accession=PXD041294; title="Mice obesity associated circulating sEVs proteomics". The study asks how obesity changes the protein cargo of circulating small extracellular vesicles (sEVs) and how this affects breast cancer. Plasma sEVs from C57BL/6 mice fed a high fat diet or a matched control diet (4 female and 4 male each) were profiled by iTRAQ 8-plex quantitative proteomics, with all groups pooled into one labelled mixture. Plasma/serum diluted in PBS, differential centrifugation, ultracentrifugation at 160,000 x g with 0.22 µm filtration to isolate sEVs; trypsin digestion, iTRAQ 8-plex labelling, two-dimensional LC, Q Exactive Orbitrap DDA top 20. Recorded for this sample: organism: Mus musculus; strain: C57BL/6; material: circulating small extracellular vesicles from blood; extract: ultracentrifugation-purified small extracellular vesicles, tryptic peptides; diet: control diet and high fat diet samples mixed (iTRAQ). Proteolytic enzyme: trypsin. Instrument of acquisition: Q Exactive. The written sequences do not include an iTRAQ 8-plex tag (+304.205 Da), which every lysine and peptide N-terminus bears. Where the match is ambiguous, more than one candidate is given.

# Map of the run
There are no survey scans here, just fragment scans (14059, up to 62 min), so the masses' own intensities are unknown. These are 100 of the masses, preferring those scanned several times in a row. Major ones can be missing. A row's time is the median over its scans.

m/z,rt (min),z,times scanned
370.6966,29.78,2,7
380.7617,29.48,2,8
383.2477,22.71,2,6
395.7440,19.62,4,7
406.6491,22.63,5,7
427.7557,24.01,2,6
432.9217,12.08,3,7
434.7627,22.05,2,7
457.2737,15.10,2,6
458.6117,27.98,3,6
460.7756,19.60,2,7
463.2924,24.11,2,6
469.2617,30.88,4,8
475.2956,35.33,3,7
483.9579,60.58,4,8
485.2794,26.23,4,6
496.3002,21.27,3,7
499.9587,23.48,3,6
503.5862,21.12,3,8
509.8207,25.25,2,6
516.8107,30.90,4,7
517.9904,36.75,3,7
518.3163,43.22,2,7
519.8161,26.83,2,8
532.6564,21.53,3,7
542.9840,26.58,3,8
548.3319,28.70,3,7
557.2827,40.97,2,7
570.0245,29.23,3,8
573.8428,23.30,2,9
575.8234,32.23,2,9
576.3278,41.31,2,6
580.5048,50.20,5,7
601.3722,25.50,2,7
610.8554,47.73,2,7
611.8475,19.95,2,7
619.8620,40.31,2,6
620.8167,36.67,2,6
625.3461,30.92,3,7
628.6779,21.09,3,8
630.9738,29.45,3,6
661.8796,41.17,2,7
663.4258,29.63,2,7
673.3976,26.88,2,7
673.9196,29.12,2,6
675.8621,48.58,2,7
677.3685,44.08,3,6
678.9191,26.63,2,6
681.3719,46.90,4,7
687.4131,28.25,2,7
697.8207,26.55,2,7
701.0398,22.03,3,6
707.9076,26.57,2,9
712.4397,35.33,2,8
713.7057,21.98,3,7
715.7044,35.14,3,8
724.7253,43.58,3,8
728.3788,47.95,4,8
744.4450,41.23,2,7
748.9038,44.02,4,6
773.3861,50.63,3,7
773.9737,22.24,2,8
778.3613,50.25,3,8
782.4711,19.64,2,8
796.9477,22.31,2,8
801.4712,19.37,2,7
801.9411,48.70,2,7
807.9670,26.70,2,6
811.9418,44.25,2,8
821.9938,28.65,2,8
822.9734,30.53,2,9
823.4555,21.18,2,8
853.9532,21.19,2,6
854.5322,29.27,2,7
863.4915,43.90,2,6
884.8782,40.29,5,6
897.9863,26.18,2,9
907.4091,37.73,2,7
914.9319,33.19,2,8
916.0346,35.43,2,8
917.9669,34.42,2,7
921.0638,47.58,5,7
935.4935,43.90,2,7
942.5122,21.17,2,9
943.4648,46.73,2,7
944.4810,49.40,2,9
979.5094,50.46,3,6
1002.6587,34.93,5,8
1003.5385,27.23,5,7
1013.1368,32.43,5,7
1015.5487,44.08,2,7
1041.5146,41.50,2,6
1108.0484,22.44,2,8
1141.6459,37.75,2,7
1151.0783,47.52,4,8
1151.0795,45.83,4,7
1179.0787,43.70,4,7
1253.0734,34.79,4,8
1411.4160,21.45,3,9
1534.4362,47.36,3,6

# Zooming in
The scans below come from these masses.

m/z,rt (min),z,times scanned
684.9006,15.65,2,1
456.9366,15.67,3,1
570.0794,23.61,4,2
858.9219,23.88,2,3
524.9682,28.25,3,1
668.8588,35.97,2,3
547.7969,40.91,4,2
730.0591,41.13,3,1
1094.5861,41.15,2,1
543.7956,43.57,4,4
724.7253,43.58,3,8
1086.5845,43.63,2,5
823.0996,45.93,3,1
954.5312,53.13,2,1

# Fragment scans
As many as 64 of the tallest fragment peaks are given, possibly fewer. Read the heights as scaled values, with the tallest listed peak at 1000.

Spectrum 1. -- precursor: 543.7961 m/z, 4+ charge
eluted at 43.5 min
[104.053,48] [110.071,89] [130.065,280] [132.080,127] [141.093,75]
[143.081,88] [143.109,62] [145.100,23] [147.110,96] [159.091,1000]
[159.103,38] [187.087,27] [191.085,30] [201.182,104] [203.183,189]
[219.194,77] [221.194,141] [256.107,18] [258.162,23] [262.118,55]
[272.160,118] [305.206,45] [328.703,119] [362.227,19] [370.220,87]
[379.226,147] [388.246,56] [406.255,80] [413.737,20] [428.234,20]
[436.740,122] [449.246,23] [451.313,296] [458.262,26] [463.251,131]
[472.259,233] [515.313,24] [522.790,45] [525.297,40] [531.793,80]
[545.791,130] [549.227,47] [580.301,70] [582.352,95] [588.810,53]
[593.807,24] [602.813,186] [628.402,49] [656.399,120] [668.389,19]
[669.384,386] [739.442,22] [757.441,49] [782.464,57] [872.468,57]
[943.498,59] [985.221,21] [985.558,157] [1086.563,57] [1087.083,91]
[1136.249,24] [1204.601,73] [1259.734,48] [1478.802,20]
Putative peptide: THITN[Deamidated]AFNWLSMK
Confidence: secure
Fragment assignments:
[104.053,48](immonium M) [110.071,89](immonium H) [130.065,280](?) [132.080,127](?) [141.093,75](?)
[143.081,88](?) [143.109,62](?) [145.100,23](?) [147.110,96](?) [159.091,1000](immonium W)
[159.103,38](?) [187.087,27](?) [191.085,30](?) [201.182,104](?) [203.183,189](?)
[219.194,77](?) [221.194,141](?) [256.107,18](?) [258.162,23](?) [262.118,55](internal FN)
[272.160,118](b2^2) [305.206,45](?) [328.703,119](b3^2) [362.227,19](?) [370.220,87](b4-H2O^2)
[379.226,147](b4^2) [388.246,56](?) [406.255,80](b1) [413.737,20](?) [428.234,20](?)
[436.740,122](b5^2) [449.246,23](?) [451.313,296](y1) [458.262,26](?) [463.251,131](b6-H2O^2)
[472.259,233](b6^2) [515.313,24](a2) [522.790,45](?) [525.297,40](b2-H2O) [531.793,80](?)
[545.791,130](b7^2) [549.227,47](?) [580.301,70](?) [582.352,95](y2) [588.810,53](?)
[593.807,24](b8-H2O^2) [602.813,186](b8^2) [628.402,49](a3) [656.399,120](b3) [668.389,19](?)
[669.384,386](y3) [739.442,22](b4-H2O) [757.441,49](b4) [782.464,57](y4) [872.468,57](b5)
[943.498,59](b6) [985.221,21](?) [985.558,157](?) [1086.563,57](?) [1087.083,91](?)
[1136.249,24](?) [1204.601,73](b8) [1259.734,48](?) [1478.802,20](?)

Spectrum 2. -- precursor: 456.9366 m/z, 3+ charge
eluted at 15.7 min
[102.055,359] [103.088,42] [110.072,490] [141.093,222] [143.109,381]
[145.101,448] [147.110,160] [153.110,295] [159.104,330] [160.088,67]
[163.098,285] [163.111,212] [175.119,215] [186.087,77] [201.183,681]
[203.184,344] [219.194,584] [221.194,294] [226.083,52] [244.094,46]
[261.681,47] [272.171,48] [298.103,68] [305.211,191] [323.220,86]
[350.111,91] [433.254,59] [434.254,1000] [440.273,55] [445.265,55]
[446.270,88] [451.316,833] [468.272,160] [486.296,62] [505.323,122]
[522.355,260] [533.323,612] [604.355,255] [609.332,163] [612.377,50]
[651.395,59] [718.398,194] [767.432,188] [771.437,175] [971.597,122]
Putative peptide: EVANEAK
Confidence: secure
Fragment assignments:
[102.055,359](immonium E) [103.088,42](?) [110.072,490](?) [141.093,222](?) [143.109,381](?)
[145.101,448](?) [147.110,160](?) [153.110,295](?) [159.104,330](?) [160.088,67](?)
[163.098,285](?) [163.111,212](?) [175.119,215](?) [186.087,77](?) [201.183,681](?)
[203.184,344](?) [219.194,584](?) [221.194,294](?) [226.083,52](?) [244.094,46](?)
[261.681,47](y2^2) [272.171,48](?) [298.103,68](?) [305.211,191](cleaved tag) [323.220,86](?)
[350.111,91](?) [433.254,59](?) [434.254,1000](b1) [440.273,55](?) [445.265,55](?)
[446.270,88](?) [451.316,833](y1) [468.272,160](y6^2) [486.296,62](?) [505.323,122](a2)
[522.355,260](y2) [533.323,612](b2) [604.355,255](b3) [609.332,163](?) [612.377,50](?)
[651.395,59](y3) [718.398,194](b4) [767.432,188](?) [771.437,175](?) [971.597,122](?)

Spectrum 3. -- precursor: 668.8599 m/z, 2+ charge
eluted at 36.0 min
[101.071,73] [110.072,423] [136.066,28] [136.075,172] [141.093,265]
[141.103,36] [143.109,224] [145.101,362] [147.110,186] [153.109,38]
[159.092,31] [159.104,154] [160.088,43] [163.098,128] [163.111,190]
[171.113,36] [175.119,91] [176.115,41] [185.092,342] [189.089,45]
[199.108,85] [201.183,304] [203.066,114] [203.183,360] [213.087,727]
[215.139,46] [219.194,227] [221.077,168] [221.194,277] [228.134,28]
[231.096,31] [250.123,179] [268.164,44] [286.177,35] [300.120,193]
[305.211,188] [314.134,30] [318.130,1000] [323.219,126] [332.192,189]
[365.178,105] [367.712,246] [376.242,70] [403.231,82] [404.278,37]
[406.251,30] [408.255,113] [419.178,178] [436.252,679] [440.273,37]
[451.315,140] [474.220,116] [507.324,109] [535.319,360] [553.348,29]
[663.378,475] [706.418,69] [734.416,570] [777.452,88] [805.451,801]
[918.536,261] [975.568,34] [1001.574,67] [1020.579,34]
Putative peptide: MVQAALTPDS
Confidence: secure
Fragment assignments:
[101.071,73](immonium Q) [110.072,423](?) [136.066,28](?) [136.075,172](?) [141.093,265](?)
[141.103,36](?) [143.109,224](?) [145.101,362](?) [147.110,186](?) [153.109,38](?)
[159.092,31](?) [159.104,154](?) [160.088,43](?) [163.098,128](?) [163.111,190](?)
[171.113,36](internal TP-CO) [175.119,91](?) [176.115,41](?) [185.092,342](internal PD-CO) [189.089,45](?)
[199.108,85](internal TP) [201.183,304](?) [203.066,114](y2-H2O) [203.183,360](?) [213.087,727](internal PD)
[215.139,46](internal LT) [219.194,227](?) [221.077,168](y2) [221.194,277](?) [228.134,28](internal VQ)
[231.096,31](?) [250.123,179](?) [268.164,44](internal ALT-H2O) [286.177,35](internal ALT) [300.120,193](y3-H2O)
[305.211,188](cleaved tag) [314.134,30](internal TPD) [318.130,1000](y3) [323.219,126](?) [332.192,189](?)
[365.178,105](?) [367.712,246](?) [376.242,70](?) [403.231,82](?) [404.278,37](?)
[406.251,30](?) [408.255,113](a1) [419.178,178](y4) [436.252,679](b1) [440.273,37](?)
[451.315,140](?) [474.220,116](?) [507.324,109](a2) [535.319,360](b2) [553.348,29](?)
[663.378,475](b3) [706.418,69](a4) [734.416,570](b4) [777.452,88](?) [805.451,801](b5)
[918.536,261](b6) [975.568,34](?) [1001.574,67](b7-H2O) [1020.579,34](?)

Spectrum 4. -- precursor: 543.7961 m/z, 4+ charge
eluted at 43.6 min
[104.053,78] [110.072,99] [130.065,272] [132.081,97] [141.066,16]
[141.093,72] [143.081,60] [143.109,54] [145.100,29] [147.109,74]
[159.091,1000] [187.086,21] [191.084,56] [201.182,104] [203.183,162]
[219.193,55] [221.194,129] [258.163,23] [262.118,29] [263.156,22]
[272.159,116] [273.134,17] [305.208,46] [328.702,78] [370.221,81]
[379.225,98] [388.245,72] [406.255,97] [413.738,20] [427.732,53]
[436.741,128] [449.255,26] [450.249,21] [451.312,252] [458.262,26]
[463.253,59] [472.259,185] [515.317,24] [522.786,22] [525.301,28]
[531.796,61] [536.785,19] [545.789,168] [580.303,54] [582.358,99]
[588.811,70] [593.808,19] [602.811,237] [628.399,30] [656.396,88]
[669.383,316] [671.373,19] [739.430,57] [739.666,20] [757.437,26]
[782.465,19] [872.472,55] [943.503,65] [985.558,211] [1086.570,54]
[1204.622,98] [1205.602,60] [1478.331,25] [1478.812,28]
The same precursor as scan 1 and at about the same time. Recurring here: scan 1's b6^2, b7^2, b8, b8^2, y1, y2, y3 and y4.
Putative peptide: THITN[Deamidated]AFNWLSMK
Confidence: secure
Fragment assignments:
[104.053,78](immonium M) [110.072,99](immonium H) [130.065,272](?) [132.081,97](?) [141.066,16](?)
[141.093,72](?) [143.081,60](?) [143.109,54](?) [145.100,29](?) [147.109,74](?)
[159.091,1000](immonium W) [187.086,21](?) [191.084,56](?) [201.182,104](?) [203.183,162](?)
[219.193,55](?) [221.194,129](?) [258.163,23](?) [262.118,29](internal FN) [263.156,22](b2-H2O^2)
[272.159,116](b2^2) [273.134,17](?) [305.208,46](cleaved tag) [328.702,78](b3^2) [370.221,81](b4-H2O^2)
[379.225,98](b4^2) [388.245,72](?) [406.255,97](b1) [413.738,20](?) [427.732,53](b5-H2O^2)
[436.741,128](b5^2) [449.255,26](?) [450.249,21](?) [451.312,252](y1) [458.262,26](?)
[463.253,59](b6-H2O^2) [472.259,185](b6^2) [515.317,24](a2) [522.786,22](?) [525.301,28](b2-H2O)
[531.796,61](?) [536.785,19](b7-H2O^2) [545.789,168](b7^2) [580.303,54](?) [582.358,99](y2)
[588.811,70](?) [593.808,19](b8-H2O^2) [602.811,237](b8^2) [628.399,30](a3) [656.396,88](b3)
[669.383,316](y3) [671.373,19](?) [739.430,57](b4-H2O) [739.666,20](?) [757.437,26](b4)
[782.465,19](y4) [872.472,55](b5) [943.503,65](b6) [985.558,211](?) [1086.570,54](?)
[1204.622,98](b8) [1205.602,60](?) [1478.331,25](?) [1478.812,28](?)

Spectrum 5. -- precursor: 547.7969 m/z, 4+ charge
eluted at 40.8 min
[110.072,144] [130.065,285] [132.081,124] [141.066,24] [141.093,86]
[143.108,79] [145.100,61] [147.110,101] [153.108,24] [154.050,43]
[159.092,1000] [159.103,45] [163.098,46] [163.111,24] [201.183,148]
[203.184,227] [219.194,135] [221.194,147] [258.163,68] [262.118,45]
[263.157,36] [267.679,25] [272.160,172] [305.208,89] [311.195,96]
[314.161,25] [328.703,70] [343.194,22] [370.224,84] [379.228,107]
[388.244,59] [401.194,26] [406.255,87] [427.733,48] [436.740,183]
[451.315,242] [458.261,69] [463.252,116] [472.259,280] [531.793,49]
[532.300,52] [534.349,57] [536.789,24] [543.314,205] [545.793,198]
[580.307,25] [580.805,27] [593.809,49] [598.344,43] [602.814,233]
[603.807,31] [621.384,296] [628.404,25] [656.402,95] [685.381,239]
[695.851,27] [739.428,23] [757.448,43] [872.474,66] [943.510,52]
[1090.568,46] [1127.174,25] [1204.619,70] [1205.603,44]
Against scan 1, this peptide measures about 16.00 Da heavier. The peaks in common include that scan's b5, b5^2, b6, b6^2, b7^2, b8, b8^2 and y1. Shifted by that mass: that scan's y2 to 598.344, y3 to 685.381.
Putative peptide: THITN[Deamidated]AFNWLSM[Oxidation]K
Confidence: secure
Fragment assignments:
[110.072,144](immonium H) [130.065,285](?) [132.081,124](?) [141.066,24](?) [141.093,86](?)
[143.108,79](?) [145.100,61](?) [147.110,101](?) [153.108,24](?) [154.050,43](?)
[159.092,1000](immonium W) [159.103,45](?) [163.098,46](?) [163.111,24](?) [201.183,148](?)
[203.184,227](?) [219.194,135](?) [221.194,147](?) [258.163,68](?) [262.118,45](internal FN)
[263.157,36](b2-H2O^2) [267.679,25](?) [272.160,172](b2^2) [305.208,89](cleaved tag) [311.195,96](y3-CH4SO^2)
[314.161,25](?) [328.703,70](b3^2) [343.194,22](y3^2) [370.224,84](b4-H2O^2) [379.228,107](b4^2)
[388.244,59](?) [401.194,26](?) [406.255,87](b1) [427.733,48](b5-H2O^2) [436.740,183](b5^2)
[451.315,242](y1) [458.261,69](?) [463.252,116](b6-H2O^2) [472.259,280](b6^2) [531.793,49](precursor-CH4SO^4)
[532.300,52](?) [534.349,57](y2-CH4SO) [536.789,24](b7-H2O^2) [543.314,205](b2) [545.793,198](b7^2)
[580.307,25](?) [580.805,27](?) [593.809,49](b8-H2O^2) [598.344,43](y2) [602.814,233](b8^2)
[603.807,31](?) [621.384,296](y3-CH4SO) [628.404,25](a3) [656.402,95](b3) [685.381,239](y3)
[695.851,27](b9^2) [739.428,23](b4-H2O) [757.448,43](b4) [872.474,66](b5) [943.510,52](b6)
[1090.568,46](b7) [1127.174,25](?) [1204.619,70](b8) [1205.603,44](?)

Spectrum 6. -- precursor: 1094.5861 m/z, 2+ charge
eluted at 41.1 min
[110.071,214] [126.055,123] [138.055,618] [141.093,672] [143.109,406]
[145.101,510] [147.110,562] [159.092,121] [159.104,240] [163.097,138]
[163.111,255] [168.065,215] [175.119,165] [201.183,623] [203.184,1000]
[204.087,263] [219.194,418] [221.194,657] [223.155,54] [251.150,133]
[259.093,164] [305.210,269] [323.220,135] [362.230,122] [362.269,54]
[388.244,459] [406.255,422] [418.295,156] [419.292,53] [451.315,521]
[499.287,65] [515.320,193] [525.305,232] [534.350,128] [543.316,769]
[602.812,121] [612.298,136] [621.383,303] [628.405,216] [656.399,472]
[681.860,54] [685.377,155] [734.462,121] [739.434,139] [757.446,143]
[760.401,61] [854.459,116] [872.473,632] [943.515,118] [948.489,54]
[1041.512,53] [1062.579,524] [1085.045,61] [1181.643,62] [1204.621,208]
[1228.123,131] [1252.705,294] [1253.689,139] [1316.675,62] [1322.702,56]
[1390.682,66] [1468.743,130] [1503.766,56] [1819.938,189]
The same neutral mass as scan 5, in a different charge state and at about the same time. The peaks in common include scan 5's b3, b4, b5, b6, b8, b8^2, y1 and y3.
Putative peptide: THITN[Deamidated]AFNWLSM[Oxidation]K
Confidence: secure
Fragment assignments:
[110.071,214](immonium H) [126.055,123](?) [138.055,618](?) [141.093,672](?) [143.109,406](?)
[145.101,510](?) [147.110,562](?) [159.092,121](immonium W) [159.104,240](?) [163.097,138](?)
[163.111,255](?) [168.065,215](?) [175.119,165](?) [201.183,623](?) [203.184,1000](?)
[204.087,263](?) [219.194,418](?) [221.194,657](?) [223.155,54](?) [251.150,133](?)
[259.093,164](?) [305.210,269](cleaved tag) [323.220,135](?) [362.230,122](?) [362.269,54](?)
[388.244,459](?) [406.255,422](b1) [418.295,156](?) [419.292,53](?) [451.315,521](y1)
[499.287,65](?) [515.320,193](a2) [525.305,232](b2-H2O) [534.350,128](y2-CH4SO) [543.316,769](b2)
[602.812,121](b8^2) [612.298,136](?) [621.383,303](y3-CH4SO) [628.405,216](a3) [656.399,472](b3)
[681.860,54](?) [685.377,155](y3) [734.462,121](y4-CH4SO) [739.434,139](b4-H2O) [757.446,143](b4)
[760.401,61](?) [854.459,116](b5-H2O) [872.473,632](b5) [943.515,118](b6) [948.489,54](?)
[1041.512,53](?) [1062.579,524](precursor-CH4SO^2) [1085.045,61](?) [1181.643,62](?) [1204.621,208](b8)
[1228.123,131](?) [1252.705,294](?) [1253.689,139](?) [1316.675,62](y8) [1322.702,56](?)
[1390.682,66](b9) [1468.743,130](?) [1503.766,56](b10) [1819.938,189](?)

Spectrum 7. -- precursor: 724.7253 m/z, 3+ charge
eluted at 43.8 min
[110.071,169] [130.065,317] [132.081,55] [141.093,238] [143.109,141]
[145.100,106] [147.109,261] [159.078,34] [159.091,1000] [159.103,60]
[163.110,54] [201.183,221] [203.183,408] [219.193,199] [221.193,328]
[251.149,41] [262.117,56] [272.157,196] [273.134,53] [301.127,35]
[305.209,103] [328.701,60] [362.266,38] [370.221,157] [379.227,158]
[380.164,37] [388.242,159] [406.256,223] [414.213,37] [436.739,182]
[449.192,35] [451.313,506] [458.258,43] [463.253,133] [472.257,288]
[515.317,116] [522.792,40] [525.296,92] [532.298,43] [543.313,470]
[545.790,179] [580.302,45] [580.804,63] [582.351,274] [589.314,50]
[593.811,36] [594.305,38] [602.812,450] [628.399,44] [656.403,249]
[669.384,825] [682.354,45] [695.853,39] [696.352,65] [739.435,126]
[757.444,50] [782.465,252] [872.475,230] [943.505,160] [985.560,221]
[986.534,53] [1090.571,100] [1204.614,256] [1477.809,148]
Same neutral mass as scan 1, at another charge and at about the same time. Recurring here: scan 1's b6^2, b7^2, b8, b8^2, y1, y2, y3 and y4.
Putative peptide: THITN[Deamidated]AFNWLSMK
Confidence: secure
Fragment assignments:
[110.071,169](immonium H) [130.065,317](?) [132.081,55](?) [141.093,238](?) [143.109,141](?)
[145.100,106](?) [147.109,261](?) [159.078,34](?) [159.091,1000](immonium W) [159.103,60](?)
[163.110,54](?) [201.183,221](?) [203.183,408](?) [219.193,199](?) [221.193,328](?)
[251.149,41](internal HI) [262.117,56](internal FN) [272.157,196](b2^2) [273.134,53](internal NW-CO) [301.127,35](internal NW)
[305.209,103](cleaved tag) [328.701,60](b3^2) [362.266,38](?) [370.221,157](b4-H2O^2) [379.227,158](b4^2)
[380.164,37](?) [388.242,159](?) [406.256,223](b1) [414.213,37](internal NWL) [436.739,182](b5^2)
[449.192,35](?) [451.313,506](y1) [458.258,43](?) [463.253,133](b6-H2O^2) [472.257,288](b6^2)
[515.317,116](a2) [522.792,40](?) [525.296,92](b2-H2O) [532.298,43](?) [543.313,470](b2)
[545.790,179](b7^2) [580.302,45](?) [580.804,63](?) [582.351,274](y2) [589.314,50](?)
[593.811,36](b8-H2O^2) [594.305,38](b8-NH3^2) [602.812,450](b8^2) [628.399,44](a3) [656.403,249](b3)
[669.384,825](y3) [682.354,45](?) [695.853,39](b9^2) [696.352,65](b9^2 13C) [739.435,126](b4-H2O)
[757.444,50](b4) [782.465,252](y4) [872.475,230](b5) [943.505,160](b6) [985.560,221](?)
[986.534,53](?) [1090.571,100](b7) [1204.614,256](b8) [1477.809,148](?)

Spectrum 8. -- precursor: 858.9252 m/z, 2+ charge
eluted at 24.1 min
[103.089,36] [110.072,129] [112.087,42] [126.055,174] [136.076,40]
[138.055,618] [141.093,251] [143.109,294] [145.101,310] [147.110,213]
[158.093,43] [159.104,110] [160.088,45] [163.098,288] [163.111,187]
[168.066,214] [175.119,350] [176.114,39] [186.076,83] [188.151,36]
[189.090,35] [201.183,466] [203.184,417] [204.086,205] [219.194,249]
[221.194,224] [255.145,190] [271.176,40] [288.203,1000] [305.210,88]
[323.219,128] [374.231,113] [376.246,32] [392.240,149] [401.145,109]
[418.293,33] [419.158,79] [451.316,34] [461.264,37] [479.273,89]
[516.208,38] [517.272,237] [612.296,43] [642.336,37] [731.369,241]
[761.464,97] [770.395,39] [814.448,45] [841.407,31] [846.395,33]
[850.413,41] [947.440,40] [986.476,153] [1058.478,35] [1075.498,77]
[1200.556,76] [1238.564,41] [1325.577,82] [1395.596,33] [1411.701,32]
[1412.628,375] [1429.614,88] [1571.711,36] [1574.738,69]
Putative peptide: SSYQTDVDNDLR
Confidence: secure
Fragment assignments:
[103.089,36](?) [110.072,129](?) [112.087,42](immonium R-NH3) [126.055,174](?) [136.076,40](immonium Y)
[138.055,618](?) [141.093,251](?) [143.109,294](?) [145.101,310](?) [147.110,213](?)
[158.093,43](y1-NH3) [159.104,110](?) [160.088,45](?) [163.098,288](?) [163.111,187](?)
[168.066,214](?) [175.119,350](y1) [176.114,39](?) [186.076,83](?) [188.151,36](?)
[189.090,35](?) [201.183,466](?) [203.184,417](?) [204.086,205](?) [219.194,249](?)
[221.194,224](?) [255.145,190](?) [271.176,40](y2-NH3) [288.203,1000](y2) [305.210,88](cleaved tag)
[323.219,128](?) [374.231,113](?) [376.246,32](?) [392.240,149](b1) [401.145,109](?)
[418.293,33](?) [419.158,79](?) [451.316,34](?) [461.264,37](b2-H2O) [479.273,89](b2)
[516.208,38](?) [517.272,237](y4) [612.296,43](?) [642.336,37](b3) [731.369,241](y6)
[761.464,97](?) [770.395,39](b4) [814.448,45](?) [841.407,31](?) [846.395,33](y7)
[850.413,41](precursor-NH3^2) [947.440,40](y8) [986.476,153](b6) [1058.478,35](y9-NH3) [1075.498,77](y9)
[1200.556,76](b8) [1238.564,41](y10) [1325.577,82](y11) [1395.596,33](?) [1411.701,32](?)
[1412.628,375](b10-NH3) [1429.614,88](b10) [1571.711,36](?) [1574.738,69](?)

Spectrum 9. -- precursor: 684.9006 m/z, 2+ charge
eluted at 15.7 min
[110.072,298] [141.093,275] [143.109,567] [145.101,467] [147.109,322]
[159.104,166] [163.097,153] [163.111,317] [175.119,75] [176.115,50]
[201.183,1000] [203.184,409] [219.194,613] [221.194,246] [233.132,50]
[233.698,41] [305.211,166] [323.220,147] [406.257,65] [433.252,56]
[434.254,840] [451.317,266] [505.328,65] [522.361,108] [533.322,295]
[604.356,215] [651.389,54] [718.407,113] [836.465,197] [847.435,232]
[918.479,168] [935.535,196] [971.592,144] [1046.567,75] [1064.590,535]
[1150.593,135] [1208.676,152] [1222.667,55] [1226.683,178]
Same neutral mass as scan 2, at another charge and at about the same time. Recurring here: that scan's b1, b2, b3, b4, y1, y2 and y3.
Putative peptide: EVANEAK
Confidence: secure
Fragment assignments:
[110.072,298](?) [141.093,275](?) [143.109,567](?) [145.101,467](?) [147.109,322](?)
[159.104,166](?) [163.097,153](?) [163.111,317](?) [175.119,75](?) [176.115,50](?)
[201.183,1000](?) [203.184,409](?) [219.194,613](?) [221.194,246](?) [233.132,50](?)
[233.698,41](?) [305.211,166](cleaved tag) [323.220,147](?) [406.257,65](a1) [433.252,56](?)
[434.254,840](b1) [451.317,266](y1) [505.328,65](a2) [522.361,108](y2) [533.322,295](b2)
[604.356,215](b3) [651.389,54](y3) [718.407,113](b4) [836.465,197](y5) [847.435,232](b5)
[918.479,168](b6) [935.535,196](y6) [971.592,144](?) [1046.567,75](?) [1064.590,535](?)
[1150.593,135](?) [1208.676,152](?) [1222.667,55](?) [1226.683,178](?)

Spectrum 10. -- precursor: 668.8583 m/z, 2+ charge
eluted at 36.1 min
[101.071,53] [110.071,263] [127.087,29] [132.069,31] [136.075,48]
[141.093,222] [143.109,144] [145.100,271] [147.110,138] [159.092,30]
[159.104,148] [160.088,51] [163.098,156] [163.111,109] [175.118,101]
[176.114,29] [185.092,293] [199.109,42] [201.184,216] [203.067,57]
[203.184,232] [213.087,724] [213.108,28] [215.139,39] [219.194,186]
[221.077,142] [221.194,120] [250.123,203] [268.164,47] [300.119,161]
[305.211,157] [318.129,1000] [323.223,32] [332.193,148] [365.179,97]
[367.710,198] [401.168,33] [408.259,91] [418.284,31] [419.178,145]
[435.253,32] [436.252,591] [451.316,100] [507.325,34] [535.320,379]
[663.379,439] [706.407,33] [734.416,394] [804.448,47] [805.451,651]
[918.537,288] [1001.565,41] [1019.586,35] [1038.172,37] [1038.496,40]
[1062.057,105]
The same precursor as scan 3 and at about the same time. The peaks in common include that scan's b2, b3, b4, b5, b6, y2, y3 and y4.
Putative peptide: MVQAALTPDS
Confidence: secure
Fragment assignments:
[101.071,53](immonium Q) [110.071,263](?) [127.087,29](?) [132.069,31](?) [136.075,48](?)
[141.093,222](?) [143.109,144](?) [145.100,271](?) [147.110,138](?) [159.092,30](?)
[159.104,148](?) [160.088,51](?) [163.098,156](?) [163.111,109](?) [175.118,101](?)
[176.114,29](?) [185.092,293](internal PD-CO) [199.109,42](internal TP) [201.184,216](?) [203.067,57](y2-H2O)
[203.184,232](?) [213.087,724](internal PD) [213.108,28](?) [215.139,39](internal LT) [219.194,186](?)
[221.077,142](y2) [221.194,120](?) [250.123,203](?) [268.164,47](?) [300.119,161](y3-H2O)
[305.211,157](cleaved tag) [318.129,1000](y3) [323.223,32](?) [332.193,148](?) [365.179,97](?)
[367.710,198](?) [401.168,33](y4-H2O) [408.259,91](a1) [418.284,31](?) [419.178,145](y4)
[435.253,32](?) [436.252,591](b1) [451.316,100](?) [507.325,34](a2) [535.320,379](b2)
[663.379,439](b3) [706.407,33](?) [734.416,394](b4) [804.448,47](?) [805.451,651](b5)
[918.537,288](b6) [1001.565,41](b7-H2O) [1019.586,35](b7) [1038.172,37](?) [1038.496,40](?)
[1062.057,105](?)

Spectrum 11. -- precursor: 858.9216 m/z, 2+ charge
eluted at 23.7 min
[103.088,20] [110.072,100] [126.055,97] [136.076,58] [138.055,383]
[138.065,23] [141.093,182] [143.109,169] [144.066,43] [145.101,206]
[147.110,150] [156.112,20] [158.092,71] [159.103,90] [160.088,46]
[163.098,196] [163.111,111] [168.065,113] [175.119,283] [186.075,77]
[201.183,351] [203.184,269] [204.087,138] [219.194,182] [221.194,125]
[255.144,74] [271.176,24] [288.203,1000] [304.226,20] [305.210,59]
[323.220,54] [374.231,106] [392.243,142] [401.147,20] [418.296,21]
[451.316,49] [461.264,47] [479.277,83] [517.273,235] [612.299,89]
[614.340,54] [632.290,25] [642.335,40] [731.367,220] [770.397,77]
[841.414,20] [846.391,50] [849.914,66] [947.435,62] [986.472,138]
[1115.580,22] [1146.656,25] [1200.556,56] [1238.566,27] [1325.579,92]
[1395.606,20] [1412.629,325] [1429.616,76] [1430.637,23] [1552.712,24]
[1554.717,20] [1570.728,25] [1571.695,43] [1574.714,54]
Same precursor as scan 8 and at about the same time. The peaks in common include that scan's y1, y2, y4, y6, y7, y8, y10 and y11.
Putative peptide: SSYQTDVDNDLR
Confidence: secure
Fragment assignments:
[103.088,20](?) [110.072,100](?) [126.055,97](?) [136.076,58](immonium Y) [138.055,383](?)
[138.065,23](?) [141.093,182](?) [143.109,169](?) [144.066,43](?) [145.101,206](?)
[147.110,150](?) [156.112,20](?) [158.092,71](y1-NH3) [159.103,90](?) [160.088,46](?)
[163.098,196](?) [163.111,111](?) [168.065,113](?) [175.119,283](y1) [186.075,77](?)
[201.183,351](?) [203.184,269](?) [204.087,138](?) [219.194,182](?) [221.194,125](?)
[255.144,74](?) [271.176,24](y2-NH3) [288.203,1000](y2) [304.226,20](?) [305.210,59](cleaved tag)
[323.220,54](?) [374.231,106](?) [392.243,142](b1) [401.147,20](?) [418.296,21](?)
[451.316,49](?) [461.264,47](b2-H2O) [479.277,83](b2) [517.273,235](y4) [612.299,89](?)
[614.340,54](a3) [632.290,25](y5) [642.335,40](b3) [731.367,220](y6) [770.397,77](b4)
[841.414,20](?) [846.391,50](y7) [849.914,66](precursor-H2O^2) [947.435,62](y8) [986.472,138](b6)
[1115.580,22](?) [1146.656,25](?) [1200.556,56](b8) [1238.566,27](y10) [1325.579,92](y11)
[1395.606,20](?) [1412.629,325](b10-NH3) [1429.616,76](b10) [1430.637,23](?) [1552.712,24](?)
[1554.717,20](?) [1570.728,25](?) [1571.695,43](?) [1574.714,54](?)

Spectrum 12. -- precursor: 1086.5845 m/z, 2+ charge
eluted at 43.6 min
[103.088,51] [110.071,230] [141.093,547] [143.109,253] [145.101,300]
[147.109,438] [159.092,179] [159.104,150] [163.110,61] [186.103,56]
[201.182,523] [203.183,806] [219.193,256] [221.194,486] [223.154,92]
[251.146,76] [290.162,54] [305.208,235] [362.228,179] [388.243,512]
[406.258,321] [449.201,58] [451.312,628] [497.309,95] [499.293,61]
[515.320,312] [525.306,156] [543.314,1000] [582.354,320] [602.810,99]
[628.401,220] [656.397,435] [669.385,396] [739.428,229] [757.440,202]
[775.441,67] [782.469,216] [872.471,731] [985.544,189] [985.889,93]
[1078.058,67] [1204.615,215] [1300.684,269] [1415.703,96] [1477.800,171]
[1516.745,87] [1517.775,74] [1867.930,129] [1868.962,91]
Same neutral mass as scan 7, at another charge and at about the same time. Recurring here: that scan's b4, b5, b8, b8^2, y1, y2, y3 and y4.
Putative peptide: THITN[Deamidated]AFNWLSMK
Confidence: secure
Fragment assignments:
[103.088,51](?) [110.071,230](immonium H) [141.093,547](?) [143.109,253](?) [145.101,300](?)
[147.109,438](?) [159.092,179](immonium W) [159.104,150](?) [163.110,61](?) [186.103,56](?)
[201.182,523](?) [203.183,806](?) [219.193,256](?) [221.194,486](?) [223.154,92](internal HI-CO)
[251.146,76](internal HI) [290.162,54](?) [305.208,235](cleaved tag) [362.228,179](?) [388.243,512](?)
[406.258,321](b1) [449.201,58](?) [451.312,628](y1) [497.309,95](?) [499.293,61](?)
[515.320,312](a2) [525.306,156](b2-H2O) [543.314,1000](b2) [582.354,320](y2) [602.810,99](b8^2)
[628.401,220](a3) [656.397,435](b3) [669.385,396](y3) [739.428,229](b4-H2O) [757.440,202](b4)
[775.441,67](?) [782.469,216](y4) [872.471,731](b5) [985.544,189](?) [985.889,93](?)
[1078.058,67](precursor-NH3^2) [1204.615,215](b8) [1300.684,269](y8) [1415.703,96](y9) [1477.800,171](?)
[1516.745,87](y10) [1517.775,74](?) [1867.930,129](?) [1868.962,91](?)

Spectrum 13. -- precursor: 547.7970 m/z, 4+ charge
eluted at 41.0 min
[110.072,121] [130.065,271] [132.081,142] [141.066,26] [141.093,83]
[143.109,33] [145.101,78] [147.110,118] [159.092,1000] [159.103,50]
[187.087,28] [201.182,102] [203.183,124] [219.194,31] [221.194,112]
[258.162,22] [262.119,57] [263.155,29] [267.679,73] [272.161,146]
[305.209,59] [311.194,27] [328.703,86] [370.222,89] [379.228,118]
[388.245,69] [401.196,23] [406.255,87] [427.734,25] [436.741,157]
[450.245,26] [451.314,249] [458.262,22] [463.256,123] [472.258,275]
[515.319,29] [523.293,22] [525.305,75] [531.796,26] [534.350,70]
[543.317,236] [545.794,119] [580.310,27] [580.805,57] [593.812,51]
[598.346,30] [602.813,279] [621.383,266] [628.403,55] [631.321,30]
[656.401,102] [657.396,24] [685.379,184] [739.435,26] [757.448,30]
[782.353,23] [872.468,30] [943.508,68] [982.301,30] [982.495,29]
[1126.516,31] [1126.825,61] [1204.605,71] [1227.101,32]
The same precursor as scan 5 and at about the same time. The peaks in common include scan 5's b6, b6^2, b7^2, b8, b8^2, y1, y2 and y3.
Putative peptide: THITN[Deamidated]AFNWLSM[Oxidation]K
Confidence: secure
Fragment assignments:
[110.072,121](immonium H) [130.065,271](?) [132.081,142](?) [141.066,26](?) [141.093,83](?)
[143.109,33](?) [145.101,78](?) [147.110,118](?) [159.092,1000](immonium W) [159.103,50](?)
[187.087,28](?) [201.182,102](?) [203.183,124](?) [219.194,31](?) [221.194,112](?)
[258.162,22](?) [262.119,57](internal FN) [263.155,29](b2-H2O^2) [267.679,73](?) [272.161,146](b2^2)
[305.209,59](cleaved tag) [311.194,27](?) [328.703,86](b3^2) [370.222,89](b4-H2O^2) [379.228,118](b4^2)
[388.245,69](?) [401.196,23](?) [406.255,87](b1) [427.734,25](b5-H2O^2) [436.741,157](b5^2)
[450.245,26](?) [451.314,249](y1) [458.262,22](?) [463.256,123](b6-H2O^2) [472.258,275](b6^2)
[515.319,29](a2) [523.293,22](?) [525.305,75](b2-H2O) [531.796,26](precursor-CH4SO^4) [534.350,70](y2-CH4SO)
[543.317,236](b2) [545.794,119](b7^2) [580.310,27](?) [580.805,57](?) [593.812,51](b8-H2O^2)
[598.346,30](y2) [602.813,279](b8^2) [621.383,266](y3-CH4SO) [628.403,55](a3) [631.321,30](?)
[656.401,102](b3) [657.396,24](?) [685.379,184](y3) [739.435,26](b4-H2O) [757.448,30](b4)
[782.353,23](?) [872.468,30](b5) [943.508,68](b6) [982.301,30](?) [982.495,29](?)
[1126.516,31](?) [1126.825,61](?) [1204.605,71](b8) [1227.101,32](?)

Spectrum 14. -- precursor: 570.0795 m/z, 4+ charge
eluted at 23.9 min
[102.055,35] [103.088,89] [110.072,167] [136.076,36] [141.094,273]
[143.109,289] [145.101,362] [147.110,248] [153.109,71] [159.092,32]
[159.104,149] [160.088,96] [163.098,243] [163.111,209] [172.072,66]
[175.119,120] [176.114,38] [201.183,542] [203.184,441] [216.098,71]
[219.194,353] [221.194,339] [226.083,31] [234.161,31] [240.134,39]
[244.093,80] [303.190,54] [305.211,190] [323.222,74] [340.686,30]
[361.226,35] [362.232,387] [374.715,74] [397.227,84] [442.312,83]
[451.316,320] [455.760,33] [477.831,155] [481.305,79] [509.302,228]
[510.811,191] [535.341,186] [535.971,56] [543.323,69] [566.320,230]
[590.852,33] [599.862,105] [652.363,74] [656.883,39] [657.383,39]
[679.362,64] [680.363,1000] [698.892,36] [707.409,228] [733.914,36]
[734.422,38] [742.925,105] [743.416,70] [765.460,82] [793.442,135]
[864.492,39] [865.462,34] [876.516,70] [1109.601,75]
Putative peptide: GFGNIATNEDAKK
Confidence: secure
Fragment assignments:
[102.055,35](immonium E) [103.088,89](?) [110.072,167](?) [136.076,36](?) [141.094,273](?)
[143.109,289](?) [145.101,362](?) [147.110,248](?) [153.109,71](?) [159.092,32](?)
[159.104,149](?) [160.088,96](?) [163.098,243](?) [163.111,209](?) [172.072,66](?)
[175.119,120](?) [176.114,38](?) [201.183,542](?) [203.184,441](?) [216.098,71](?)
[219.194,353](?) [221.194,339](?) [226.083,31](?) [234.161,31](?) [240.134,39](?)
[244.093,80](?) [303.190,54](?) [305.211,190](cleaved tag) [323.222,74](?) [340.686,30](?)
[361.226,35](?) [362.232,387](b1) [374.715,74](?) [397.227,84](?) [442.312,83](y2^2)
[451.316,320](y1) [455.760,33](?) [477.831,155](y3^2) [481.305,79](a2) [509.302,228](b2)
[510.811,191](?) [535.341,186](y4^2) [535.971,56](?) [543.323,69](?) [566.320,230](b3)
[590.852,33](y5-H2O^2) [599.862,105](y5^2) [652.363,74](a4) [656.883,39](y6^2) [657.383,39](y6^2 13C)
[679.362,64](?) [680.363,1000](b4) [698.892,36](y7-NH3^2) [707.409,228](y7^2) [733.914,36](y8-H2O^2)
[734.422,38](y8-H2O^2 13C) [742.925,105](y8^2) [743.416,70](?) [765.460,82](?) [793.442,135](b5)
[864.492,39](?) [865.462,34](?) [876.516,70](?) [1109.601,75](?)

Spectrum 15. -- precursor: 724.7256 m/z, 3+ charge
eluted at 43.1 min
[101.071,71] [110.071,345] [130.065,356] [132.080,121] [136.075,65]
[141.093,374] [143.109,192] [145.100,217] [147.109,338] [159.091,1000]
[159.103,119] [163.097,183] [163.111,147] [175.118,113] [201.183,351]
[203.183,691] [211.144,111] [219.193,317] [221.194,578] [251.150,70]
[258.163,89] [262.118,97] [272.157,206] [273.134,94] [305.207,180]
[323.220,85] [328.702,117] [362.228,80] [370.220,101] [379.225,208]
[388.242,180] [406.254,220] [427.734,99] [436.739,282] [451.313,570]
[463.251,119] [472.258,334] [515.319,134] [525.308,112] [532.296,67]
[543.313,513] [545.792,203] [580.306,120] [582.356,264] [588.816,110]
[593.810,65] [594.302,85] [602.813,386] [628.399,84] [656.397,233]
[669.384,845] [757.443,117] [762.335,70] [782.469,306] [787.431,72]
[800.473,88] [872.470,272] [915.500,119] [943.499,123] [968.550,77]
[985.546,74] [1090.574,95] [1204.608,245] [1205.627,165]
Same neutral mass as scan 1, at another charge and at about the same time. Recurring here: that scan's b6^2, b7^2, b8, b8^2, y1, y2, y3 and y4.
Putative peptide: THITN[Deamidated]AFNWLSMK
Confidence: secure
Fragment assignments:
[101.071,71](?) [110.071,345](immonium H) [130.065,356](?) [132.080,121](?) [136.075,65](?)
[141.093,374](?) [143.109,192](?) [145.100,217](?) [147.109,338](?) [159.091,1000](immonium W)
[159.103,119](?) [163.097,183](?) [163.111,147](?) [175.118,113](?) [201.183,351](?)
[203.183,691](?) [211.144,111](?) [219.193,317](?) [221.194,578](?) [251.150,70](?)
[258.163,89](?) [262.118,97](internal FN) [272.157,206](b2^2) [273.134,94](?) [305.207,180](?)
[323.220,85](?) [328.702,117](b3^2) [362.228,80](?) [370.220,101](b4-H2O^2) [379.225,208](b4^2)
[388.242,180](?) [406.254,220](b1) [427.734,99](b5-H2O^2) [436.739,282](b5^2) [451.313,570](y1)
[463.251,119](b6-H2O^2) [472.258,334](b6^2) [515.319,134](a2) [525.308,112](b2-H2O) [532.296,67](?)
[543.313,513](b2) [545.792,203](b7^2) [580.306,120](?) [582.356,264](y2) [588.816,110](?)
[593.810,65](b8-H2O^2) [594.302,85](b8-NH3^2) [602.813,386](b8^2) [628.399,84](a3) [656.397,233](b3)
[669.384,845](y3) [757.443,117](b4) [762.335,70](?) [782.469,306](y4) [787.431,72](?)
[800.473,88](?) [872.470,272](b5) [915.500,119](?) [943.499,123](b6) [968.550,77](y5)
[985.546,74](?) [1090.574,95](b7) [1204.608,245](b8) [1205.627,165](?)

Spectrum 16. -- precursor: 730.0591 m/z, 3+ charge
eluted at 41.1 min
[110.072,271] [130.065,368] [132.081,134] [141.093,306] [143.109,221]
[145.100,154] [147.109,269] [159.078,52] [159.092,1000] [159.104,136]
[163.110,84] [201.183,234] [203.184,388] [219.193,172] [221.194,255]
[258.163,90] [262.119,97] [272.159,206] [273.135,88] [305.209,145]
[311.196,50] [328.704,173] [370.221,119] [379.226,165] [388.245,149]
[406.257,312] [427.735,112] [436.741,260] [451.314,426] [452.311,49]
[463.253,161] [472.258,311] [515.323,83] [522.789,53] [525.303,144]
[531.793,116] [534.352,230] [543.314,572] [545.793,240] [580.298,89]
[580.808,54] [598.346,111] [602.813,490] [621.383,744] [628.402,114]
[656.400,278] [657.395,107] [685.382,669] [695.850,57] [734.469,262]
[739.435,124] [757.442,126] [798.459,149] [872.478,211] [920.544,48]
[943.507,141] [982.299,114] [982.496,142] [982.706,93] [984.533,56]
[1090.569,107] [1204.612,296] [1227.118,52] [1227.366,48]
Same neutral mass as scan 6, in a different charge state and at about the same time. Recurring here: that scan's b3, b4, b5, b6, b8, b8^2, y1 and y3.
Putative peptide: THITN[Deamidated]AFNWLSM[Oxidation]K
Confidence: secure
Fragment assignments:
[110.072,271](immonium H) [130.065,368](?) [132.081,134](?) [141.093,306](?) [143.109,221](?)
[145.100,154](?) [147.109,269](?) [159.078,52](?) [159.092,1000](immonium W) [159.104,136](?)
[163.110,84](?) [201.183,234](?) [203.184,388](?) [219.193,172](?) [221.194,255](?)
[258.163,90](?) [262.119,97](internal FN) [272.159,206](b2^2) [273.135,88](?) [305.209,145](cleaved tag)
[311.196,50](?) [328.704,173](b3^2) [370.221,119](b4-H2O^2) [379.226,165](b4^2) [388.245,149](?)
[406.257,312](b1) [427.735,112](b5-H2O^2) [436.741,260](b5^2) [451.314,426](y1) [452.311,49](?)
[463.253,161](b6-H2O^2) [472.258,311](b6^2) [515.323,83](a2) [522.789,53](?) [525.303,144](b2-H2O)
[531.793,116](?) [534.352,230](y2-CH4SO) [543.314,572](b2) [545.793,240](b7^2) [580.298,89](?)
[580.808,54](?) [598.346,111](y2) [602.813,490](b8^2) [621.383,744](y3-CH4SO) [628.402,114](a3)
[656.400,278](b3) [657.395,107](?) [685.382,669](y3) [695.850,57](b9^2) [734.469,262](y4-CH4SO)
[739.435,124](b4-H2O) [757.442,126](b4) [798.459,149](y4) [872.478,211](b5) [920.544,48](y5-CH4SO)
[943.507,141](b6) [982.299,114](?) [982.496,142](?) [982.706,93](?) [984.533,56](y5)
[1090.569,107](b7) [1204.612,296](b8) [1227.118,52](?) [1227.366,48](?)

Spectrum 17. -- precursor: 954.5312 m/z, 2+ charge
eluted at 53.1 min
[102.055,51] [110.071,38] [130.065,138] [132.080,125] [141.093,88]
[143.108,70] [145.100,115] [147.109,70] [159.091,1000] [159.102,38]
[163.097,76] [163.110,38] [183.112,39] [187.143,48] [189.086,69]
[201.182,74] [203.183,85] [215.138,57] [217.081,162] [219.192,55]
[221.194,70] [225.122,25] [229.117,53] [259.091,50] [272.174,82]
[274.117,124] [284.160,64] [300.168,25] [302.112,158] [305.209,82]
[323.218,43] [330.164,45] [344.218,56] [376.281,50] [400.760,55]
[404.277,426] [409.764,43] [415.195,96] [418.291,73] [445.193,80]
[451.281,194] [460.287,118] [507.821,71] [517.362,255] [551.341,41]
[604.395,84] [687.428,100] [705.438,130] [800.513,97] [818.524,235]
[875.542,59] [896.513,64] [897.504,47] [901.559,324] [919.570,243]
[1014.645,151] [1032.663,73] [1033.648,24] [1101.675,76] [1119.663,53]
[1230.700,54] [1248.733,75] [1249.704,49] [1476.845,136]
Putative peptide: VISTLTISEIDWLN
Confidence: secure
Fragment assignments:
[102.055,51](immonium E) [110.071,38](?) [130.065,138](?) [132.080,125](?) [141.093,88](?)
[143.108,70](?) [145.100,115](?) [147.109,70](?) [159.091,1000](immonium W) [159.102,38](?)
[163.097,76](?) [163.110,38](?) [183.112,39](?) [187.143,48](internal TL-CO) [189.086,69](internal ST)
[201.182,74](?) [203.183,85](?) [215.138,57](internal TL) [217.081,162](internal SE) [219.192,55](?)
[221.194,70](?) [225.122,25](?) [229.117,53](y2-NH3) [259.091,50](?) [272.174,82](internal WL-CO)
[274.117,124](internal DW-CO) [284.160,64](?) [300.168,25](internal WL) [302.112,158](internal DW) [305.209,82](cleaved tag)
[323.218,43](?) [330.164,45](internal ISE) [344.218,56](?) [376.281,50](a1) [400.760,55](?)
[404.277,426](b1) [409.764,43](?) [415.195,96](y3-NH3) [418.291,73](?) [445.193,80](internal SEID)
[451.281,194](?) [460.287,118](?) [507.821,71](?) [517.362,255](b2) [551.341,41](?)
[604.395,84](b3) [687.428,100](b4-H2O) [705.438,130](b4) [800.513,97](b5-H2O) [818.524,235](b5)
[875.542,59](?) [896.513,64](?) [897.504,47](?) [901.559,324](b6-H2O) [919.570,243](b6)
[1014.645,151](b7-H2O) [1032.663,73](b7) [1033.648,24](?) [1101.675,76](b8-H2O) [1119.663,53](?)
[1230.700,54](b9-H2O) [1248.733,75](b9) [1249.704,49](?) [1476.845,136](b11)

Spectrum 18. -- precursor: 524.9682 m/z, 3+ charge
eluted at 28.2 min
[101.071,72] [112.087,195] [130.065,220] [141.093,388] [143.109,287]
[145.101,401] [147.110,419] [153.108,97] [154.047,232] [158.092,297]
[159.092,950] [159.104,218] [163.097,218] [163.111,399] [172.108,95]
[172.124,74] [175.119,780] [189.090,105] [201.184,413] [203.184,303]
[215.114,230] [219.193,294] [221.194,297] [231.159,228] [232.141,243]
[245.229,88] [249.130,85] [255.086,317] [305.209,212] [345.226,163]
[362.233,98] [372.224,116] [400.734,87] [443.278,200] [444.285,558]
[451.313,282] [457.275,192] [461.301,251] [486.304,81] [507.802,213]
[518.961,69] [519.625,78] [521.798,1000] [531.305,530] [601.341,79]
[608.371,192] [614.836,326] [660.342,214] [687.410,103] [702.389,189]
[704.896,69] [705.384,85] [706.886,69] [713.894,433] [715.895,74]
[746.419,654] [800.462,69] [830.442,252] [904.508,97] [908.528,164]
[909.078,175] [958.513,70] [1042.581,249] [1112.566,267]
Putative peptide: RPGQGLEWIGR
Confidence: secure
Fragment assignments:
[101.071,72](immonium Q) [112.087,195](immonium R-NH3) [130.065,220](?) [141.093,388](?) [143.109,287](?)
[145.101,401](?) [147.110,419](?) [153.108,97](?) [154.047,232](?) [158.092,297](y1-NH3)
[159.092,950](immonium W) [159.104,218](?) [163.097,218](?) [163.111,399](?) [172.108,95](?)
[172.124,74](?) [175.119,780](y1) [189.090,105](?) [201.184,413](?) [203.184,303](?)
[215.114,230](y2-NH3) [219.193,294](?) [221.194,297](?) [231.159,228](b1^2) [232.141,243](y2)
[245.229,88](?) [249.130,85](?) [255.086,317](?) [305.209,212](cleaved tag) [345.226,163](y3)
[362.233,98](?) [372.224,116](b4^2) [400.734,87](b5^2) [443.278,200](?) [444.285,558](?)
[451.313,282](?) [457.275,192](b6^2) [461.301,251](?) [486.304,81](?) [507.802,213](?)
[518.961,69](precursor-H2O^3) [519.625,78](?) [521.798,1000](b7^2) [531.305,530](y4) [601.341,79](?)
[608.371,192](?) [614.836,326](b8^2) [660.342,214](y5) [687.410,103](?) [702.389,189](?)
[704.896,69](?) [705.384,85](?) [706.886,69](?) [713.894,433](?) [715.895,74](?)
[746.419,654](?) [800.462,69](b5) [830.442,252](y7) [904.508,97](?) [908.528,164](?)
[909.078,175](?) [958.513,70](y8) [1042.581,249](b7) [1112.566,267](y10)

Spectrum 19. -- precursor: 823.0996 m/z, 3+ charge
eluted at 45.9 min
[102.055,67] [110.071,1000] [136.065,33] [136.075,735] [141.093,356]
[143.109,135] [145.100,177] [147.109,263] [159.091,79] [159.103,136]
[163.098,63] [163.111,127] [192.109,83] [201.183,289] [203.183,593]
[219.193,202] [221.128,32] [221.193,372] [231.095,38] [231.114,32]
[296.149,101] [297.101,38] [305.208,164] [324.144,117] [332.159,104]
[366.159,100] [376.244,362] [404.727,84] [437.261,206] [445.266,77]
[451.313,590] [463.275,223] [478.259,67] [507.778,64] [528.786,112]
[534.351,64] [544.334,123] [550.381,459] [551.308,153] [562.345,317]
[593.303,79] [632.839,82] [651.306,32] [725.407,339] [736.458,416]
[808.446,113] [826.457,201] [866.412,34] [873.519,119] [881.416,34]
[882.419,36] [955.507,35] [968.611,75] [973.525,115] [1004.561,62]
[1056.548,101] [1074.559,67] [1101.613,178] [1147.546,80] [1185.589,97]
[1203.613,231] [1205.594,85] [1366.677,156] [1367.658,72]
Putative peptide: ASVYTFTEYPMHWVK
Confidence: secure
Fragment assignments:
[102.055,67](immonium E) [110.071,1000](immonium H) [136.065,33](?) [136.075,735](immonium Y) [141.093,356](?)
[143.109,135](?) [145.100,177](?) [147.109,263](?) [159.091,79](immonium W) [159.103,136](?)
[163.098,63](?) [163.111,127](?) [192.109,83](?) [201.183,289](?) [203.183,593](?)
[219.193,202](?) [221.128,32](?) [221.193,372](?) [231.095,38](internal TE) [231.114,32](?)
[296.149,101](internal HW-CO) [297.101,38](?) [305.208,164](cleaved tag) [324.144,117](internal HW) [332.159,104](?)
[366.159,100](internal PMH) [376.244,362](b1) [404.727,84](?) [437.261,206](y4^2) [445.266,77](b2-H2O)
[451.313,590](y1) [463.275,223](b2) [478.259,67](?) [507.778,64](?) [528.786,112](?)
[534.351,64](a3) [544.334,123](b3-H2O) [550.381,459](y2) [551.308,153](y6^2) [562.345,317](b3)
[593.303,79](?) [632.839,82](y7^2) [651.306,32](?) [725.407,339](b4) [736.458,416](y3)
[808.446,113](b5-H2O) [826.457,201](b5) [866.412,34](b12^2) [873.519,119](y4) [881.416,34](?)
[882.419,36](?) [955.507,35](b6-H2O) [968.611,75](?) [973.525,115](b6) [1004.561,62](y5)
[1056.548,101](b7-H2O) [1074.559,67](b7) [1101.613,178](y6) [1147.546,80](?) [1185.589,97](b8-H2O)
[1203.613,231](b8) [1205.594,85](?) [1366.677,156](b9) [1367.658,72](?)

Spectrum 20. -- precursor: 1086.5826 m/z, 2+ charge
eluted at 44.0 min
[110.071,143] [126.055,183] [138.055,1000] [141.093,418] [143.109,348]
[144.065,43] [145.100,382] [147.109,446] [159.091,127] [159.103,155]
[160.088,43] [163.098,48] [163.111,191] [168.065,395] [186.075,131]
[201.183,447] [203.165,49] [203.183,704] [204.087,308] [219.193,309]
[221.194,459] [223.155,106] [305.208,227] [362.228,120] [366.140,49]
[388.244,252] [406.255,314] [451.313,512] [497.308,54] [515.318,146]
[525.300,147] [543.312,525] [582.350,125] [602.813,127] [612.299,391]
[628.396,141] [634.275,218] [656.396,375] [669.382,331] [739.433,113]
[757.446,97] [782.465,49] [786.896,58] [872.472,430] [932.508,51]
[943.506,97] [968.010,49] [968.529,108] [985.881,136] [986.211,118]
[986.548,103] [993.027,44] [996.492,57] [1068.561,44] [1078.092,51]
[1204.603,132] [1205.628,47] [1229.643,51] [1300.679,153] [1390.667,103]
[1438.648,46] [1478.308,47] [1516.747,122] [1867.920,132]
The same neutral mass as scan 7, at another charge and at about the same time. Recurring here: that scan's b5, b6, b8, b8^2, y1, y2, y3 and y4.
Putative peptide: THITN[Deamidated]AFNWLSMK
Confidence: secure
Fragment assignments:
[110.071,143](immonium H) [126.055,183](?) [138.055,1000](?) [141.093,418](?) [143.109,348](?)
[144.065,43](?) [145.100,382](?) [147.109,446](?) [159.091,127](immonium W) [159.103,155](?)
[160.088,43](?) [163.098,48](?) [163.111,191](?) [168.065,395](?) [186.075,131](?)
[201.183,447](?) [203.165,49](?) [203.183,704](?) [204.087,308](?) [219.193,309](?)
[221.194,459](?) [223.155,106](?) [305.208,227](cleaved tag) [362.228,120](?) [366.140,49](?)
[388.244,252](?) [406.255,314](b1) [451.313,512](y1) [497.308,54](?) [515.318,146](a2)
[525.300,147](b2-H2O) [543.312,525](b2) [582.350,125](y2) [602.813,127](b8^2) [612.299,391](?)
[628.396,141](a3) [634.275,218](?) [656.396,375](b3) [669.382,331](y3) [739.433,113](b4-H2O)
[757.446,97](b4) [782.465,49](y4) [786.896,58](b11-H2O^2) [872.472,430](b5) [932.508,51](?)
[943.506,97](b6) [968.010,49](?) [968.529,108](y5) [985.881,136](?) [986.211,118](?)
[986.548,103](?) [993.027,44](?) [996.492,57](?) [1068.561,44](?) [1078.092,51](?)
[1204.603,132](b8) [1205.628,47](?) [1229.643,51](y7) [1300.679,153](y8) [1390.667,103](b9)
[1438.648,46](?) [1478.308,47](?) [1516.747,122](y10) [1867.920,132](?)

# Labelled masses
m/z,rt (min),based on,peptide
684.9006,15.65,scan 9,EVANEAK
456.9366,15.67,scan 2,EVANEAK
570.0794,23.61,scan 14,GFGNIATNEDAKK
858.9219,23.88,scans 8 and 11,SSYQTDVDNDLR
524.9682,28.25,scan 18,RPGQGLEWIGR
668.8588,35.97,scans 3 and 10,MVQAALTPDS
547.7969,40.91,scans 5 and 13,THITN[Deamidated]AFNWLSM[Oxidation]K
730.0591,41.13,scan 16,THITN[Deamidated]AFNWLSM[Oxidation]K
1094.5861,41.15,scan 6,THITN[Deamidated]AFNWLSM[Oxidation]K
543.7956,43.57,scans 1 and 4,THITN[Deamidated]AFNWLSMK
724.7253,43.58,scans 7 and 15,THITN[Deamidated]AFNWLSMK
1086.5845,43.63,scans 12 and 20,THITN[Deamidated]AFNWLSMK
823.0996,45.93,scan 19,ASVYTFTEYPMHWVK
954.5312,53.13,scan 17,VISTLTISEIDWLN